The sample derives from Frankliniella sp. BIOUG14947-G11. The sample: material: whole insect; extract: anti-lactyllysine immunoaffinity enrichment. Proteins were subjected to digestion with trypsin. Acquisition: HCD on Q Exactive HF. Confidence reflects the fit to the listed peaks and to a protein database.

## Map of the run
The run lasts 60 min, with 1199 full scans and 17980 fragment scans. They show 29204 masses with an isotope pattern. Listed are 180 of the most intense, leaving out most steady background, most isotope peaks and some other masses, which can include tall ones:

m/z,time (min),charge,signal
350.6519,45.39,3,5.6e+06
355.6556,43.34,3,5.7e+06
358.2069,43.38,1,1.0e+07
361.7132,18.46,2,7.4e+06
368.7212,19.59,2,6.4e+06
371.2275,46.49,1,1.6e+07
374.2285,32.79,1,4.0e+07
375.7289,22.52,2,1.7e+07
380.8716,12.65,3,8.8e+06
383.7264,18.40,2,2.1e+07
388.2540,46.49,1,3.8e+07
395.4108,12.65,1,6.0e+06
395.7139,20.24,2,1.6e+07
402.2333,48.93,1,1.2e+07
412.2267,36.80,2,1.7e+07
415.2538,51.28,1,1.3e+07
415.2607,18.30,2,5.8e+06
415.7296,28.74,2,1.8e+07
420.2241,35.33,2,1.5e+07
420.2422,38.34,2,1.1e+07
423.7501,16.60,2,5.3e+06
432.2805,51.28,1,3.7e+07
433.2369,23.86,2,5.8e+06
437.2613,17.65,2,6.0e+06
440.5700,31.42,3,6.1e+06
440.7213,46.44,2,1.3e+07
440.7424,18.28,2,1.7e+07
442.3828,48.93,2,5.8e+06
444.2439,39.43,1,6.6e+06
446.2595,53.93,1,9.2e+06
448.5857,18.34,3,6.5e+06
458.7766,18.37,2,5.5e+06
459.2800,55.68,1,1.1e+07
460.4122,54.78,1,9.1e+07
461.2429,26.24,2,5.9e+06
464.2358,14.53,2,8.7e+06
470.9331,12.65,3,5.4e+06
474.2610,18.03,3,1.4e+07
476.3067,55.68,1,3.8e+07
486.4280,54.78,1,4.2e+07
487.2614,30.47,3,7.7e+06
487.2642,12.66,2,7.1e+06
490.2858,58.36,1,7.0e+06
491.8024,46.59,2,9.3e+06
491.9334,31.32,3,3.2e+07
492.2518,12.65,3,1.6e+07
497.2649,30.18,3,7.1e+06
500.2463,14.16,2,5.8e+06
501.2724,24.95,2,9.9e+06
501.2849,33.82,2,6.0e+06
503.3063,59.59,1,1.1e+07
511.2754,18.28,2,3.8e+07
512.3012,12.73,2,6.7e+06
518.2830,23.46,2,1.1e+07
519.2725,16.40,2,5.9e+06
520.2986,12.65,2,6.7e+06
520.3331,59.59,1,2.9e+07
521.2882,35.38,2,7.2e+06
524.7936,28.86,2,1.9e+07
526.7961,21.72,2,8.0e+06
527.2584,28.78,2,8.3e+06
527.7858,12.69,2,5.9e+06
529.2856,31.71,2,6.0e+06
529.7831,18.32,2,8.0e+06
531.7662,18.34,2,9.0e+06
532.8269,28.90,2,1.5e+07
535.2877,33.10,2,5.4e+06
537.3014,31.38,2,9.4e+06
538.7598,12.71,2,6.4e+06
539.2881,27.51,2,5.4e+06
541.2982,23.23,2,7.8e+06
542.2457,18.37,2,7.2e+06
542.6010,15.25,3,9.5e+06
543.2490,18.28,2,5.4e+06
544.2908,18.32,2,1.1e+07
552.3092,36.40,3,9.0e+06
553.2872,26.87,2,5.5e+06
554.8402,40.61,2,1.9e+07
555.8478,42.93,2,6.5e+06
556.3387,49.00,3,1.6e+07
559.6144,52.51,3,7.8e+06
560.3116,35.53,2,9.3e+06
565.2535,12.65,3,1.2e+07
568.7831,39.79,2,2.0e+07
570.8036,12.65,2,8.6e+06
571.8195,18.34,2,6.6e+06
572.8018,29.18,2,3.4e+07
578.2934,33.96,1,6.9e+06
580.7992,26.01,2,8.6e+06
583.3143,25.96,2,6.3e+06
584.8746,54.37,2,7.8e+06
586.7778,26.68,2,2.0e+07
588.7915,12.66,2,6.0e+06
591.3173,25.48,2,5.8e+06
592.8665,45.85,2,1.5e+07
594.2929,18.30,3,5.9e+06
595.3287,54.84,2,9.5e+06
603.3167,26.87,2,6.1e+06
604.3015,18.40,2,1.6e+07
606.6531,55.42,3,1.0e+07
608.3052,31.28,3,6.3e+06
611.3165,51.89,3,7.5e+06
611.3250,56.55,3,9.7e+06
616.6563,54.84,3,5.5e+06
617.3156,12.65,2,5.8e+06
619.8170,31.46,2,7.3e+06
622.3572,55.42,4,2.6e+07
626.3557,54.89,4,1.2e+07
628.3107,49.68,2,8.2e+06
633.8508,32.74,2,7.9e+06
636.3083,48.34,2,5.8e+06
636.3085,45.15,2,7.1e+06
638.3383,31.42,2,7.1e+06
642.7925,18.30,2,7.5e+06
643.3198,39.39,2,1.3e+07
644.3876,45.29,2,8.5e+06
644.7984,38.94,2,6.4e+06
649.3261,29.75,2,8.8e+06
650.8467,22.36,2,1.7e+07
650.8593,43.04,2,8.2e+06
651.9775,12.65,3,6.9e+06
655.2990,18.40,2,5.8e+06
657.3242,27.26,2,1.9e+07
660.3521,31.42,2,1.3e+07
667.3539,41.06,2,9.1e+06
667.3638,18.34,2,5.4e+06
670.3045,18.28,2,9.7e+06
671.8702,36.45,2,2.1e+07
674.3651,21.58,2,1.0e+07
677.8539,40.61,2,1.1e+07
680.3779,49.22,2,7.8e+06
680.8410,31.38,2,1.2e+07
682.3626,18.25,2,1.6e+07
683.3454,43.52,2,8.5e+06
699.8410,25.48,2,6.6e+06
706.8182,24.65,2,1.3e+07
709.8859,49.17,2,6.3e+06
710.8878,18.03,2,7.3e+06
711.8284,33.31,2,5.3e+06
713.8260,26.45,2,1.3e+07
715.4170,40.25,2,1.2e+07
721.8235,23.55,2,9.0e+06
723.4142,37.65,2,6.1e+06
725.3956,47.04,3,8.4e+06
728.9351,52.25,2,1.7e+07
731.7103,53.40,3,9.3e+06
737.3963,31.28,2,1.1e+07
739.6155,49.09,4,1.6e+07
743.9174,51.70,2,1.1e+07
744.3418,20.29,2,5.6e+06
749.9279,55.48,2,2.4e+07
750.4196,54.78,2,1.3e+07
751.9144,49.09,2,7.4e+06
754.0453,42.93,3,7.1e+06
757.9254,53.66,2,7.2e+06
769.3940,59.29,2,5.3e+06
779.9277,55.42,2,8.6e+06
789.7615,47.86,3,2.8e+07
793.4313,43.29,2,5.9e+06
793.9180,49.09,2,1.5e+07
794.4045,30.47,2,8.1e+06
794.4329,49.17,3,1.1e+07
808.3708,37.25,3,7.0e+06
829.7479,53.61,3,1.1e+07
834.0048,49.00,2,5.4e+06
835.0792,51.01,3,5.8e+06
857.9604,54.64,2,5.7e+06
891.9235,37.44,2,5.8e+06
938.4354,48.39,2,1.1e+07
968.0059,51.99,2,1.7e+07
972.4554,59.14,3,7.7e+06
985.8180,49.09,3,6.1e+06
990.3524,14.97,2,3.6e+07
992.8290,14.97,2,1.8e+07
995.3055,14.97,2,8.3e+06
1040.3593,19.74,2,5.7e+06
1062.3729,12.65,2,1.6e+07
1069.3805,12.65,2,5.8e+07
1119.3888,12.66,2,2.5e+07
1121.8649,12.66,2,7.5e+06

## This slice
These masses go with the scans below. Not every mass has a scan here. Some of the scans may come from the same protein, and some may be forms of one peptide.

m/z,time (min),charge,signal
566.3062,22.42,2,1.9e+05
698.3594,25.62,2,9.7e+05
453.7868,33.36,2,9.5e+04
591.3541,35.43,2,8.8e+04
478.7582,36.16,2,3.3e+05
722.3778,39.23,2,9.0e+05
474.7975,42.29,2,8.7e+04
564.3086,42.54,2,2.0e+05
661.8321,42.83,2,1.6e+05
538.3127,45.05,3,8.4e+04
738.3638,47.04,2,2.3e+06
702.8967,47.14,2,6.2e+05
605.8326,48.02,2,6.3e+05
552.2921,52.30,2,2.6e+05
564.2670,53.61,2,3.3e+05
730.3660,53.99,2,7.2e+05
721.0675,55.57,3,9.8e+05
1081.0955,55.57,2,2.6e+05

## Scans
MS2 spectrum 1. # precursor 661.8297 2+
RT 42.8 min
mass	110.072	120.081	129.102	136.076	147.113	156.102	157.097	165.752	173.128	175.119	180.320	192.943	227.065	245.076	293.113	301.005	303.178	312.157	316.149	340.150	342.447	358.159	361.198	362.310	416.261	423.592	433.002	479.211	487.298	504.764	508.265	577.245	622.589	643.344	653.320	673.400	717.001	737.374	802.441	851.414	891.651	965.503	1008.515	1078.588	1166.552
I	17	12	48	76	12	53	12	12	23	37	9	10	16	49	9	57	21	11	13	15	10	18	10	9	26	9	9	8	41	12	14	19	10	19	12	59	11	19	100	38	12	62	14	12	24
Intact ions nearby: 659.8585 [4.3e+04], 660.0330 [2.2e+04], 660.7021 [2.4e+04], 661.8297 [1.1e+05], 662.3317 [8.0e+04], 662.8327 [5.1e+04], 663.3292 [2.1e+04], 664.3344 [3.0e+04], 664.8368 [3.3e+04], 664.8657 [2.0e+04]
Proposed sequence: GVDK[Lactyl]NTQFWR [90%]
Fragment matches: 175.12 y1 | 361.20 y2 | 508.27 y3 | 737.37 y5 | 851.41 y6 | 1166.55 y8 | 157.10 b2 | 129.10 a2 | 653.32 precursor-NH3++ | 120.08 Imm-F

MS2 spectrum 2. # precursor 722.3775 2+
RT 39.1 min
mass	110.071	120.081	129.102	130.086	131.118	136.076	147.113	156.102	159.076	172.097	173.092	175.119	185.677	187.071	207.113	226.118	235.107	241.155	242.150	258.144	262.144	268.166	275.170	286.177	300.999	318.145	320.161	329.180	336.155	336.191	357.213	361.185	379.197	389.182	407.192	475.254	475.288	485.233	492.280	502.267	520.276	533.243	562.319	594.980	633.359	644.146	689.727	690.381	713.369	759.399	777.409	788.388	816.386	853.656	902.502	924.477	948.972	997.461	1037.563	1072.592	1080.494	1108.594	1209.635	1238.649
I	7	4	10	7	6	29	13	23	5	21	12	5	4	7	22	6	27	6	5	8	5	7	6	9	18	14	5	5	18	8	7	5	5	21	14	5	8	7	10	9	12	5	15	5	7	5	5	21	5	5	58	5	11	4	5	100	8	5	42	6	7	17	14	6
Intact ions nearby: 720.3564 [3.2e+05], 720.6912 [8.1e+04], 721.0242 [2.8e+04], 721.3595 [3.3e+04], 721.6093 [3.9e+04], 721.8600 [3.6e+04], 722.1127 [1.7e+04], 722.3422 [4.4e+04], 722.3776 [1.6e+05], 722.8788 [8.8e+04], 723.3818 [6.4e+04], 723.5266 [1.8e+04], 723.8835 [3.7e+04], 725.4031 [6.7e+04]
Proposed sequence: YATALFSGASK[Lactyl]QK [90%]
Fragment matches: 147.11 y1 | 275.17 y2 | 475.29 y3 | 562.32 y4 | 633.36 y5 | 690.38 y6 | 777.41 y7 | 924.48 y8 | 1037.56 y9 | 1108.59 y10 | 1209.64 y11 | 235.11 b2 | 336.16 b3 | 407.19 b4 | 520.28 b5 | 129.10 y1-H2O | 130.09 y1-NH3 | 258.14 y2-NH3 | 759.40 y7-H2O | 318.15 b3-H2O | 389.18 b4-H2O | 502.27 b5-H2O | 207.11 a2 | 379.20 a4 | 492.28 a5 | 713.37 precursor-H2O++ | 159.08 internal-AS | 173.09 internal-AT | 268.17 internal-TAL-H2O | 286.18 internal-TAL | 329.18 internal-K[Lactyl]Q | 357.21 internal-ATAL | 120.08 Imm-F | 136.08 Imm-Y

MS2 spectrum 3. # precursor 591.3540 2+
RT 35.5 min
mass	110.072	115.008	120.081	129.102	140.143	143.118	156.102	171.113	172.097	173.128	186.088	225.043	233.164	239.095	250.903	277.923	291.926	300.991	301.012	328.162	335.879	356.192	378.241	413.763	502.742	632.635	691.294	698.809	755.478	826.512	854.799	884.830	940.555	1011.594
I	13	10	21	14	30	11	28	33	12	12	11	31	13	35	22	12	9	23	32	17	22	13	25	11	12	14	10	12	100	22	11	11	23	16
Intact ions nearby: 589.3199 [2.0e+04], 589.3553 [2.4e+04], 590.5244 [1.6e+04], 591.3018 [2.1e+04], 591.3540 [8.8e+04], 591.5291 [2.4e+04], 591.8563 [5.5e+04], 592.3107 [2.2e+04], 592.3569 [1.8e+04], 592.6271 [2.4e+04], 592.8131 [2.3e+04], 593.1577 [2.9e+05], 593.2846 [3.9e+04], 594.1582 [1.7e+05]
Proposed sequence: VAANAPK[Lactyl]GILR [40%]
Fragment matches: 755.48 y6 | 378.24 y6++ | 826.51 y7 | 413.76 y7++ | 940.56 y8 | 1011.59 y9 | 171.11 b2 | 356.19 b4 | 143.12 a2 | 328.16 internal-AANA

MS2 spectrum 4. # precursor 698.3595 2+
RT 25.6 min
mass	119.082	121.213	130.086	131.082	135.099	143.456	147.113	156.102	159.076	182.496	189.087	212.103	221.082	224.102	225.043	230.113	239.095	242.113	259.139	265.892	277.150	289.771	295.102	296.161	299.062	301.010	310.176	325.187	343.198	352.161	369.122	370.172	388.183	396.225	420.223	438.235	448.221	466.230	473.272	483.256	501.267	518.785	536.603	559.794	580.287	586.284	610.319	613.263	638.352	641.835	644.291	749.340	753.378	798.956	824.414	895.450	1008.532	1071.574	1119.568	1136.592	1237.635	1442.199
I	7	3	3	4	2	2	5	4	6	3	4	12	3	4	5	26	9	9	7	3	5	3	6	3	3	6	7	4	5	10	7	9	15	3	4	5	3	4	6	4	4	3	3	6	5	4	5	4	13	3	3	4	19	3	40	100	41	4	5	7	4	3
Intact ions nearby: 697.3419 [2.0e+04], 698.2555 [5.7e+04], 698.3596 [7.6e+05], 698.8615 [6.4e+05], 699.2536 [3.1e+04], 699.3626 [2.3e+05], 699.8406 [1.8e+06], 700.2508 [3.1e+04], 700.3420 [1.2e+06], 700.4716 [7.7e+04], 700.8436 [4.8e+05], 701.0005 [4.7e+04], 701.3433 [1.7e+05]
Proposed sequence: ASTQIAADK[Lactyl]QYK [90%]
Fragment matches: 147.11 y1 | 310.18 y2 | 438.24 y3 | 638.35 y4 | 753.38 y5 | 824.41 y6 | 895.45 y7 | 1008.53 y8 | 1136.59 y9 | 1237.64 y10 | 159.08 b2 | 388.18 b4 | 501.27 b5 | 130.09 y1-NH3 | 420.22 y3-H2O | 1119.57 y9-NH3 | 559.79 y9-H2O++ | 610.32 y10-H2O++ | 242.11 b3-H2O | 370.17 b4-H2O | 483.26 b5-H2O | 131.08 a2 | 473.27 a5 | 189.09 internal-ST | 212.10 internal-TQ-H2O | 230.11 internal-TQ | 325.19 internal-TQI-H2O | 343.20 internal-TQI

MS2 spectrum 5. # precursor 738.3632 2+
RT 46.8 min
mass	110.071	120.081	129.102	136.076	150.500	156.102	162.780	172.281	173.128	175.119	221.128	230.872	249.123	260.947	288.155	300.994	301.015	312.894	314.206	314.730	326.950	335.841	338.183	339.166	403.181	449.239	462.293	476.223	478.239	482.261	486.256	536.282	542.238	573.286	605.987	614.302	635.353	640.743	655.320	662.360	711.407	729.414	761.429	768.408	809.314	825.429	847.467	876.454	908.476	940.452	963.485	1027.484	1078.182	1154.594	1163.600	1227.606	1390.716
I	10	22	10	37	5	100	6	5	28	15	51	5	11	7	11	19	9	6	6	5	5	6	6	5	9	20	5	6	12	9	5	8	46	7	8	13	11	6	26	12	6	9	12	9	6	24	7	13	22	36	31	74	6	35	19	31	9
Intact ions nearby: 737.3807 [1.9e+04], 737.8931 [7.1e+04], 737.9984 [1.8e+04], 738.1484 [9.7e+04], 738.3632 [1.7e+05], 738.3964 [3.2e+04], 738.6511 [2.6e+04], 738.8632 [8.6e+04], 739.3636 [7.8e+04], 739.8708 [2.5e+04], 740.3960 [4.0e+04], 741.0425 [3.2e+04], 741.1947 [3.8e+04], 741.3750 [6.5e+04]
Proposed sequence: TFK[Lactyl]SDGLIGM[Oxidation]YR [90%]
Fragment matches: 175.12 y1 | 338.18 y2 | 542.24 y4 | 655.32 y5 | 768.41 y6 | 825.43 y7 | 940.45 y8 | 1027.48 y9 | 1227.61 y10 | 614.30 y10++ | 249.12 b2 | 449.24 b3 | 478.24 y4-CH4SO | 761.43 y7-CH4SO | 876.45 y8-CH4SO | 963.49 y9-CH4SO | 1163.60 y10-CH4SO | 221.13 a2 | 288.16 internal-K[Lactyl]S | 403.18 internal-K[Lactyl]SD | 120.08 Imm-F | 136.08 Imm-Y

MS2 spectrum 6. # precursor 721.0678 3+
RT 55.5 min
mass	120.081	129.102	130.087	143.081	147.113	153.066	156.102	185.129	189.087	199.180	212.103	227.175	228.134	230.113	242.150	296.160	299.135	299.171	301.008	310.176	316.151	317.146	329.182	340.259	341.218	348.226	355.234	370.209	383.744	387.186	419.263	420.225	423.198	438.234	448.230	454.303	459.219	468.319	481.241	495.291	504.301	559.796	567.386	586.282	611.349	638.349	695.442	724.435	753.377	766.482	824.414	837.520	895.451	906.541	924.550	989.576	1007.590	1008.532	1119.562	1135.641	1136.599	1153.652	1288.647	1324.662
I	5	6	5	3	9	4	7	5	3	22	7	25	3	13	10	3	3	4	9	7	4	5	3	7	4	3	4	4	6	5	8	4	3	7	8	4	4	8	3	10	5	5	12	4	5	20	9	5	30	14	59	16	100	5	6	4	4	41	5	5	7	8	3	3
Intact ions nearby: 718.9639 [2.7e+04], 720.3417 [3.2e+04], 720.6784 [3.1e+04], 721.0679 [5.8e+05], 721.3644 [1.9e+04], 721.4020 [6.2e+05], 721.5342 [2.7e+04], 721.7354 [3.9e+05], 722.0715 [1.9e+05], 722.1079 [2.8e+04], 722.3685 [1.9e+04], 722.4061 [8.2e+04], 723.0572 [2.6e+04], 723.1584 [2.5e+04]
Against scan 4, the neutral mass is about 765.48 Da heavier. Shared peaks include scan 4's y2, y3, y4, y5, y6, y7, y8 and y9. Moved by the same mass: scan 4's b2 to 924.55 (b9 here), b4 to 1153.65 (b11 here).
Proposed sequence: LLLQVQAASTQIAADK[Lactyl]QYK [90%]
Fragment matches: 147.11 y1 | 310.18 y2 | 438.23 y3 | 638.35 y4 | 753.38 y5 | 824.41 y6 | 895.45 y7 | 448.23 y7++ | 1008.53 y8 | 1136.60 y9 | 1324.66 y11 | 227.18 b2 | 340.26 b3 | 468.32 b4 | 567.39 b5 | 695.44 b6 | 766.48 b7 | 837.52 b8 | 924.55 b9 | 1153.65 b11 | 129.10 y1-H2O | 130.09 y1-NH3 | 420.23 y3-H2O | 1119.56 y9-NH3 | 559.80 y9-H2O++ | 906.54 b9-H2O | 1007.59 b10-H2O | 1135.64 b11-H2O | 199.18 a2 | 143.08 internal-AA | 185.13 internal-IA | 189.09 internal-ST | 212.10 internal-TQ-H2O | 228.13 internal-QV | 230.11 internal-TQ | 242.15 internal-LQ | 299.14 internal-STQ-H2O | 299.17 internal-VQA | 316.15 internal-DK[Lactyl] | 317.15 internal-STQ | 329.18 internal-K[Lactyl]Q | 341.22 internal-LQV | 355.23 internal-LLQ | 370.21 internal-VQAA | 387.19 internal-ADK[Lactyl] | 454.30 internal-LLQV

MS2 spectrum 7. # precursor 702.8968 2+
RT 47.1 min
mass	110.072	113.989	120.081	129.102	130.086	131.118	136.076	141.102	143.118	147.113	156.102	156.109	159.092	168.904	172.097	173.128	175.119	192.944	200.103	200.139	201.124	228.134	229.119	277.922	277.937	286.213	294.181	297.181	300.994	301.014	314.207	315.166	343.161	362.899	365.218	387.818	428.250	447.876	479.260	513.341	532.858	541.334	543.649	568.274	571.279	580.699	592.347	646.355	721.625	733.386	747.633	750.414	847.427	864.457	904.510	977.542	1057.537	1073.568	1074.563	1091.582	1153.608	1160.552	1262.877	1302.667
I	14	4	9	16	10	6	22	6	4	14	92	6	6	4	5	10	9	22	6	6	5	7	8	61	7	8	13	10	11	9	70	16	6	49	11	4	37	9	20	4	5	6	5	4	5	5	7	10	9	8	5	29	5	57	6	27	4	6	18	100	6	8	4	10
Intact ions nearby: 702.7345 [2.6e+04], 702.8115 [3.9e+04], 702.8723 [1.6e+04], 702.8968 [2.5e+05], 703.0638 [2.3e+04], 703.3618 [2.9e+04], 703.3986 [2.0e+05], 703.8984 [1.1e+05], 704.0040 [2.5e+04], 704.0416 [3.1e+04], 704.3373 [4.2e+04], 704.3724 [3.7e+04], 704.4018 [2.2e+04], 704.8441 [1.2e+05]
Proposed sequence: LK[Lactyl]NLNGTINAFK [90%]
Fragment matches: 147.11 y1 | 294.18 y2 | 365.22 y3 | 479.26 y4 | 592.35 y5 | 750.41 y7 | 864.46 y8 | 977.54 y9 | 1091.58 y10 | 646.36 y11++ | 314.21 b2 | 428.25 b3 | 541.33 b4 | 129.10 y1-H2O | 130.09 y1-NH3 | 733.39 y7-NH3 | 847.43 y8-NH3 | 1073.57 y10-H2O | 1074.56 y10-NH3 | 297.18 b2-NH3 | 286.21 a2 | 513.34 a4 | 200.14 internal-NL-CO | 228.13 internal-NL | 315.17 internal-K[Lactyl]N | 120.08 Imm-F

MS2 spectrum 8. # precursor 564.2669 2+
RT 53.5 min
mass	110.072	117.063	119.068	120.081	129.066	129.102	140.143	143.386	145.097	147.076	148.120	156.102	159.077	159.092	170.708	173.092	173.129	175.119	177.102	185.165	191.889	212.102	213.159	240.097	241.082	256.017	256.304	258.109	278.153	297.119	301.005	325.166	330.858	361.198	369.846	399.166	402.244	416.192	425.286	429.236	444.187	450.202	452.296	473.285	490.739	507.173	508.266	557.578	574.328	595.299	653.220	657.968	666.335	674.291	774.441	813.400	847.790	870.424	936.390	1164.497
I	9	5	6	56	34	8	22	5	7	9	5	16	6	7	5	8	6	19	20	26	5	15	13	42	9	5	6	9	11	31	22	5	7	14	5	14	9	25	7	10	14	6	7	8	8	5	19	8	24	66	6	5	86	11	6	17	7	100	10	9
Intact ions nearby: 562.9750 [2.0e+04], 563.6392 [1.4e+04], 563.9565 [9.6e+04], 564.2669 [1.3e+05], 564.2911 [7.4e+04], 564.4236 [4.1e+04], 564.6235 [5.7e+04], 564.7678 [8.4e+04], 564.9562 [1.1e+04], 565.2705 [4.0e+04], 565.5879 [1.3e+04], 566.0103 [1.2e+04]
Proposed sequence: EQGFASFWR [99%]
Fragment matches: 175.12 y1 | 361.20 y2 | 508.27 y3 | 595.30 y4 | 666.34 y5 | 813.40 y6 | 870.42 y7 | 258.11 b2 | 490.74 y8-H2O++ | 240.10 b2-H2O | 241.08 b2-NH3 | 297.12 b3-H2O | 444.19 b4-H2O | 936.39 b8-NH3 | 159.08 internal-AS | 120.08 Imm-F | 159.09 Imm-W

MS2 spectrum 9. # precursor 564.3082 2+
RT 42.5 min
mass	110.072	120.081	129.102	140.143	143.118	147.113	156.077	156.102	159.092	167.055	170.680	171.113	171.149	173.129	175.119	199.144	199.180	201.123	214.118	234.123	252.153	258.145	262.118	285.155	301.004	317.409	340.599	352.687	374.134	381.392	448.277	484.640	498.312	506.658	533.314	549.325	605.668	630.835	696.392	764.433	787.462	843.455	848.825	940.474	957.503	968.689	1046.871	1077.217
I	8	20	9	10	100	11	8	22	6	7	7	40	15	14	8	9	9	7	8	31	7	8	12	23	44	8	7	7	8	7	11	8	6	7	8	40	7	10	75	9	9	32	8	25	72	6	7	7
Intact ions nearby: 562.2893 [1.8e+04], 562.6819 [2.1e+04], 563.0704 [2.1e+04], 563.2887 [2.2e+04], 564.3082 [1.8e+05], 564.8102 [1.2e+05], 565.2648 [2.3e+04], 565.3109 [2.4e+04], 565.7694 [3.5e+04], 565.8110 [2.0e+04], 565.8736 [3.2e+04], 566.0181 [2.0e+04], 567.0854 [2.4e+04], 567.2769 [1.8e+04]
Proposed sequence: AVNFFTK[Lactyl]TK [90%]
Fragment matches: 147.11 y1 | 448.28 y3 | 549.33 y4 | 696.39 y5 | 843.46 y6 | 957.50 y7 | 171.11 b2 | 285.16 b3 | 129.10 y1-H2O | 940.47 y7-NH3 | 143.12 a2 | 214.12 internal-VN | 234.12 internal-NF-CO | 262.12 internal-NF | 120.08 Imm-F

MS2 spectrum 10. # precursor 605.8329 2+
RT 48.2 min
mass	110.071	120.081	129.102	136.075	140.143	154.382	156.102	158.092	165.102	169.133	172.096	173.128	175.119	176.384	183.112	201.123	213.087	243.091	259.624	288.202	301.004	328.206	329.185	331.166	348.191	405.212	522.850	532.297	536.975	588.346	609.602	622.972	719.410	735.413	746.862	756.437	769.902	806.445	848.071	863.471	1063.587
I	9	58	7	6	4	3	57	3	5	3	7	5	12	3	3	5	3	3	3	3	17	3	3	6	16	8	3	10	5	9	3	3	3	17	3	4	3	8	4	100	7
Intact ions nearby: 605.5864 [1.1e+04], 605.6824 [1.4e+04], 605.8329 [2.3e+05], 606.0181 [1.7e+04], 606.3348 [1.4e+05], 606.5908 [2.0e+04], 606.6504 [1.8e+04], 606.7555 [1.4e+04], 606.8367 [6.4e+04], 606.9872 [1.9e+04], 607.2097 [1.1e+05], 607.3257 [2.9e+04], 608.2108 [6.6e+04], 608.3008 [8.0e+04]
Proposed sequence: FK[Lactyl]GAFSNVLR [90%]
Fragment matches: 175.12 y1 | 288.20 y2 | 588.35 y5 | 735.41 y6 | 806.45 y7 | 863.47 y8 | 1063.59 y9 | 532.30 y9++ | 348.19 b2 | 405.21 b3 | 158.09 y1-NH3 | 331.17 b2-NH3 | 120.08 Imm-F

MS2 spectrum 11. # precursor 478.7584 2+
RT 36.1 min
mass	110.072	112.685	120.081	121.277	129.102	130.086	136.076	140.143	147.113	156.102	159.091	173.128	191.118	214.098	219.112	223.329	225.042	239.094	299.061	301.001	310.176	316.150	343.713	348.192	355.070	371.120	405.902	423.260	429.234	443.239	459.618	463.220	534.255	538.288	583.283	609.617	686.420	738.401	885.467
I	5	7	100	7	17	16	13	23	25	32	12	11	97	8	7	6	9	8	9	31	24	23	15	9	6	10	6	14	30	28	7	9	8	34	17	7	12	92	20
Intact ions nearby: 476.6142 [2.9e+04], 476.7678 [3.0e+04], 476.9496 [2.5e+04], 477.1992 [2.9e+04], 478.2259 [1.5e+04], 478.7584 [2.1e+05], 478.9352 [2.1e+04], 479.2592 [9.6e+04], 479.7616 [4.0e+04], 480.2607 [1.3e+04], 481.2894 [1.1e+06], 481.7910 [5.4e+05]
Proposed sequence: AFK[Lactyl]DIYK [90%]
Fragment matches: 147.11 y1 | 310.18 y2 | 423.26 y3 | 538.29 y4 | 738.40 y5 | 885.47 y6 | 443.24 y6++ | 219.11 b2 | 534.26 b4 | 129.10 y1-H2O | 130.09 y1-NH3 | 191.12 a2 | 316.15 internal-K[Lactyl]D | 348.19 internal-FK[Lactyl] | 429.23 internal-K[Lactyl]DI | 463.22 internal-FK[Lactyl]D | 120.08 Imm-F | 136.08 Imm-Y

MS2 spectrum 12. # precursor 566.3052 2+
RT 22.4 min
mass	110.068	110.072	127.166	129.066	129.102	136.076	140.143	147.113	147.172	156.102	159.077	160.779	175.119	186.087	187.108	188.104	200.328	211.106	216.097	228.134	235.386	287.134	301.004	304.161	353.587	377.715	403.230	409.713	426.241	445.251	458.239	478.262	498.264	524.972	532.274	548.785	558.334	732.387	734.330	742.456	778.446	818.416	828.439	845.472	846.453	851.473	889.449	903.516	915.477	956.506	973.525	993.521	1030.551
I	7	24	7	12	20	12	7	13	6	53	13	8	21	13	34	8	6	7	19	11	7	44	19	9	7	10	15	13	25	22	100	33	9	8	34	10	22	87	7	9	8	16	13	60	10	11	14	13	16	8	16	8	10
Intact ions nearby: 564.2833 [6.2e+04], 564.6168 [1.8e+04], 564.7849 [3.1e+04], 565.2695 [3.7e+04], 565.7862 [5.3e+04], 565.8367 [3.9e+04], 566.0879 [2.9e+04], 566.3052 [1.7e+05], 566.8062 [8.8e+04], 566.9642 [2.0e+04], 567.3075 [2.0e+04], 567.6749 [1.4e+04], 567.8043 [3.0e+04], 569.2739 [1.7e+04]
Proposed sequence: TGQIK[Lactyl]EVER [90%]
Fragment matches: 175.12 y1 | 304.16 y2 | 403.23 y3 | 532.27 y4 | 732.39 y5 | 845.47 y6 | 973.53 y7 | 1030.55 y8 | 159.08 b2 | 287.13 b3 | 828.44 b7 | 956.51 y7-NH3 | 478.26 y7-H2O++

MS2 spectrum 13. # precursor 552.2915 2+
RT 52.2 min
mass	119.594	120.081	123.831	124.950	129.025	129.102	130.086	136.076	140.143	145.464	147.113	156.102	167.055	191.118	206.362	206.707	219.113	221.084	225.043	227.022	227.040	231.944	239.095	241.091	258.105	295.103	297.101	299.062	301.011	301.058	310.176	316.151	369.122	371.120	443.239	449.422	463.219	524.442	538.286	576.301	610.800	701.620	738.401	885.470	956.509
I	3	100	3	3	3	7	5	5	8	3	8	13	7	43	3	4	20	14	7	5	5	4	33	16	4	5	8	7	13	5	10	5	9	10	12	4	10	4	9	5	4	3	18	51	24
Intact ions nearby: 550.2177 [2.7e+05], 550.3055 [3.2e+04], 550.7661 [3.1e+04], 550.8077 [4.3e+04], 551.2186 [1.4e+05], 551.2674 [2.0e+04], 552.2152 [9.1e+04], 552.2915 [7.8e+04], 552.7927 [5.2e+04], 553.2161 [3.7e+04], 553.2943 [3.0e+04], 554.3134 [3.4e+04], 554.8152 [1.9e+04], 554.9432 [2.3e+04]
Against scan 11, the neutral mass is about 147.07 Da heavier. The peaks in common include that scan's y1, y2, y4, y5, y6 and y6++.
Proposed sequence: FAFK[Lactyl]DIYK [90%]
Fragment matches: 147.11 y1 | 310.18 y2 | 538.29 y4 | 738.40 y5 | 885.47 y6 | 443.24 y6++ | 956.51 y7 | 219.11 b2 | 129.10 y1-H2O | 130.09 y1-NH3 | 191.12 a2 | 316.15 internal-K[Lactyl]D | 463.22 internal-FK[Lactyl]D | 576.30 internal-FK[Lactyl]DI | 120.08 Imm-F | 136.08 Imm-Y

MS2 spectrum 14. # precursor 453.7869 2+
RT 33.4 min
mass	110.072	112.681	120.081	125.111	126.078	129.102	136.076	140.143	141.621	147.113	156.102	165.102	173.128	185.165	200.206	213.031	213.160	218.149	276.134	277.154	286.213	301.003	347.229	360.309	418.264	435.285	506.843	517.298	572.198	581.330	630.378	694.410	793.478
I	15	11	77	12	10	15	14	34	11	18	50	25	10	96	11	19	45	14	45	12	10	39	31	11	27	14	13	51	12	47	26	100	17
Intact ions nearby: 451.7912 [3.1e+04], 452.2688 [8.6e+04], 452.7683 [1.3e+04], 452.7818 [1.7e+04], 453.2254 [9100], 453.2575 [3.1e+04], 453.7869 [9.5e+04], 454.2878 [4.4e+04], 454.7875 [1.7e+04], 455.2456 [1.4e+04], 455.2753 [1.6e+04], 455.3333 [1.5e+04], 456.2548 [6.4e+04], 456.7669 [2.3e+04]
Proposed sequence: IVLYAK[Lactyl]K [90%]
Fragment matches: 147.11 y1 | 347.23 y2 | 418.26 y3 | 581.33 y4 | 694.41 y5 | 793.48 y6 | 213.16 b2 | 129.10 y1-H2O | 185.17 a2 | 277.15 internal-LY | 136.08 Imm-Y

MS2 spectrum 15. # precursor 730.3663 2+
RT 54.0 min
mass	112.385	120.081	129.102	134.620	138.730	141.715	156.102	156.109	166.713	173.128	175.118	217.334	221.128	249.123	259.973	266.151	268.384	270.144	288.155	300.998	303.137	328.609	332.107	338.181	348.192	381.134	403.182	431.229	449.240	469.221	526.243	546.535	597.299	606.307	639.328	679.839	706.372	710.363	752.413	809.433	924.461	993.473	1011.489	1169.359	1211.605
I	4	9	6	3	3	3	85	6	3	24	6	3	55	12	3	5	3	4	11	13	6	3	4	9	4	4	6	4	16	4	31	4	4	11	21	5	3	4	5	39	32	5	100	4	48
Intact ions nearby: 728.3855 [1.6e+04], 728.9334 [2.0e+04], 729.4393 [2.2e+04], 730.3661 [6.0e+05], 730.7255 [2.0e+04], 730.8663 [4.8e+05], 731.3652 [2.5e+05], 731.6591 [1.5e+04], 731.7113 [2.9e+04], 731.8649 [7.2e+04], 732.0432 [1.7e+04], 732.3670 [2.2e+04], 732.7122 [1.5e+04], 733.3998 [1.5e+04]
Relative to scan 5, this peptide measures about 15.99 Da lighter. The peaks in common include scan 5's b2, b3, y1 and y2. Moved by the same mass: that scan's y4 to 526.24, y5 to 639.33, y6 to 752.41, y7 to 809.43, y8 to 924.46.
Proposed sequence: TFK[Lactyl]SDGLIGMYR [90%]
Fragment matches: 175.12 y1 | 338.18 y2 | 469.22 y3 | 526.24 y4 | 639.33 y5 | 752.41 y6 | 809.43 y7 | 924.46 y8 | 1011.49 y9 | 1211.61 y10 | 606.31 y10++ | 679.84 y11++ | 249.12 b2 | 449.24 b3 | 993.47 y9-H2O | 597.30 y10-H2O++ | 431.23 b3-H2O | 221.13 a2 | 270.14 internal-K[Lactyl]S-H2O | 288.16 internal-K[Lactyl]S | 348.19 internal-FK[Lactyl] | 403.18 internal-K[Lactyl]SD | 120.08 Imm-F

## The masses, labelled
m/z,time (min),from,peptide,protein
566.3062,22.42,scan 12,TGQIK[Lactyl]EVER,Clathrin heavy chain (A0A6J1T8P2)
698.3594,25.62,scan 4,ASTQIAADK[Lactyl]QYK,ADP/ATP translocase (A0A6J1S5C5)
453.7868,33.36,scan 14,IVLYAK[Lactyl]K,Clathrin heavy chain (A0A6J1T8P2)
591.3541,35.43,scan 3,VAANAPK[Lactyl]GILR (only a guess),"Clathrin heavy chain (A0A6J1T8P2), if the peptide is right"
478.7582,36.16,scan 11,AFK[Lactyl]DIYK,ADP/ATP translocase (A0A6J1S5C5)
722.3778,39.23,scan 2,YATALFSGASK[Lactyl]QK,Oligomycin sensitivity conferral protein (A0A6J1S3K7)
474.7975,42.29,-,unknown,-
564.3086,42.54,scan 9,AVNFFTK[Lactyl]TK,Clathrin heavy chain (A0A6J1T8P2)
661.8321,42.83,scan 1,GVDK[Lactyl]NTQFWR,ADP/ATP translocase (A0A6J1S5C5)
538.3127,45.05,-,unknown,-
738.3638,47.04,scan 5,TFK[Lactyl]SDGLIGM[Oxidation]YR,ADP/ATP translocase (A0A6J1S5C5)
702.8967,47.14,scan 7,LK[Lactyl]NLNGTINAFK,Oligomycin sensitivity conferral protein (A0A6J1S3K7)
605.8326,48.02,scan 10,FK[Lactyl]GAFSNVLR,ADP/ATP translocase (A0A6J1S5C5)
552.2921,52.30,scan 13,FAFK[Lactyl]DIYK,ADP/ATP translocase (A0A6J1S5C5)
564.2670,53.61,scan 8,EQGFASFWR,ADP/ATP translocase (A0A6J1S5C5)
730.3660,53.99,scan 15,TFK[Lactyl]SDGLIGMYR,ADP/ATP translocase (A0A6J1S5C5)
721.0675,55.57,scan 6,LLLQVQAASTQIAADK[Lactyl]QYK,ADP/ATP translocase (A0A6J1S5C5)
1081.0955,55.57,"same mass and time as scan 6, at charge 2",LLLQVQAASTQIAADK[Lactyl]QYK,ADP/ATP translocase (A0A6J1S5C5)

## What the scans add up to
- Scans 1, 4, 5, 6, 8, 10, 11, 13 and 15: 8 peptides of ADP/ATP translocase (LOC113203461, A0A6J1S5C5, Frankliniella occidentalis). These scans cover residues 35-53, 65-73, 90-97, 103-112, 164-175 and 271-280 of its 298 residues.
- Scans 2 and 7: 2 peptides of Oligomycin sensitivity conferral protein (LOC113204603, A0A6J1S3K7, Frankliniella occidentalis). These scans cover residues 36-48 and 114-125 of its 209 residues.
- Scans 9, 12 and 14: 3 peptides of Clathrin heavy chain (LOC113213253, A0A6J1T8P2, Frankliniella occidentalis). These scans cover residues 508-514, 745-753 and 1442-1450 of its 1678 residues. Scan 3 may belong here too.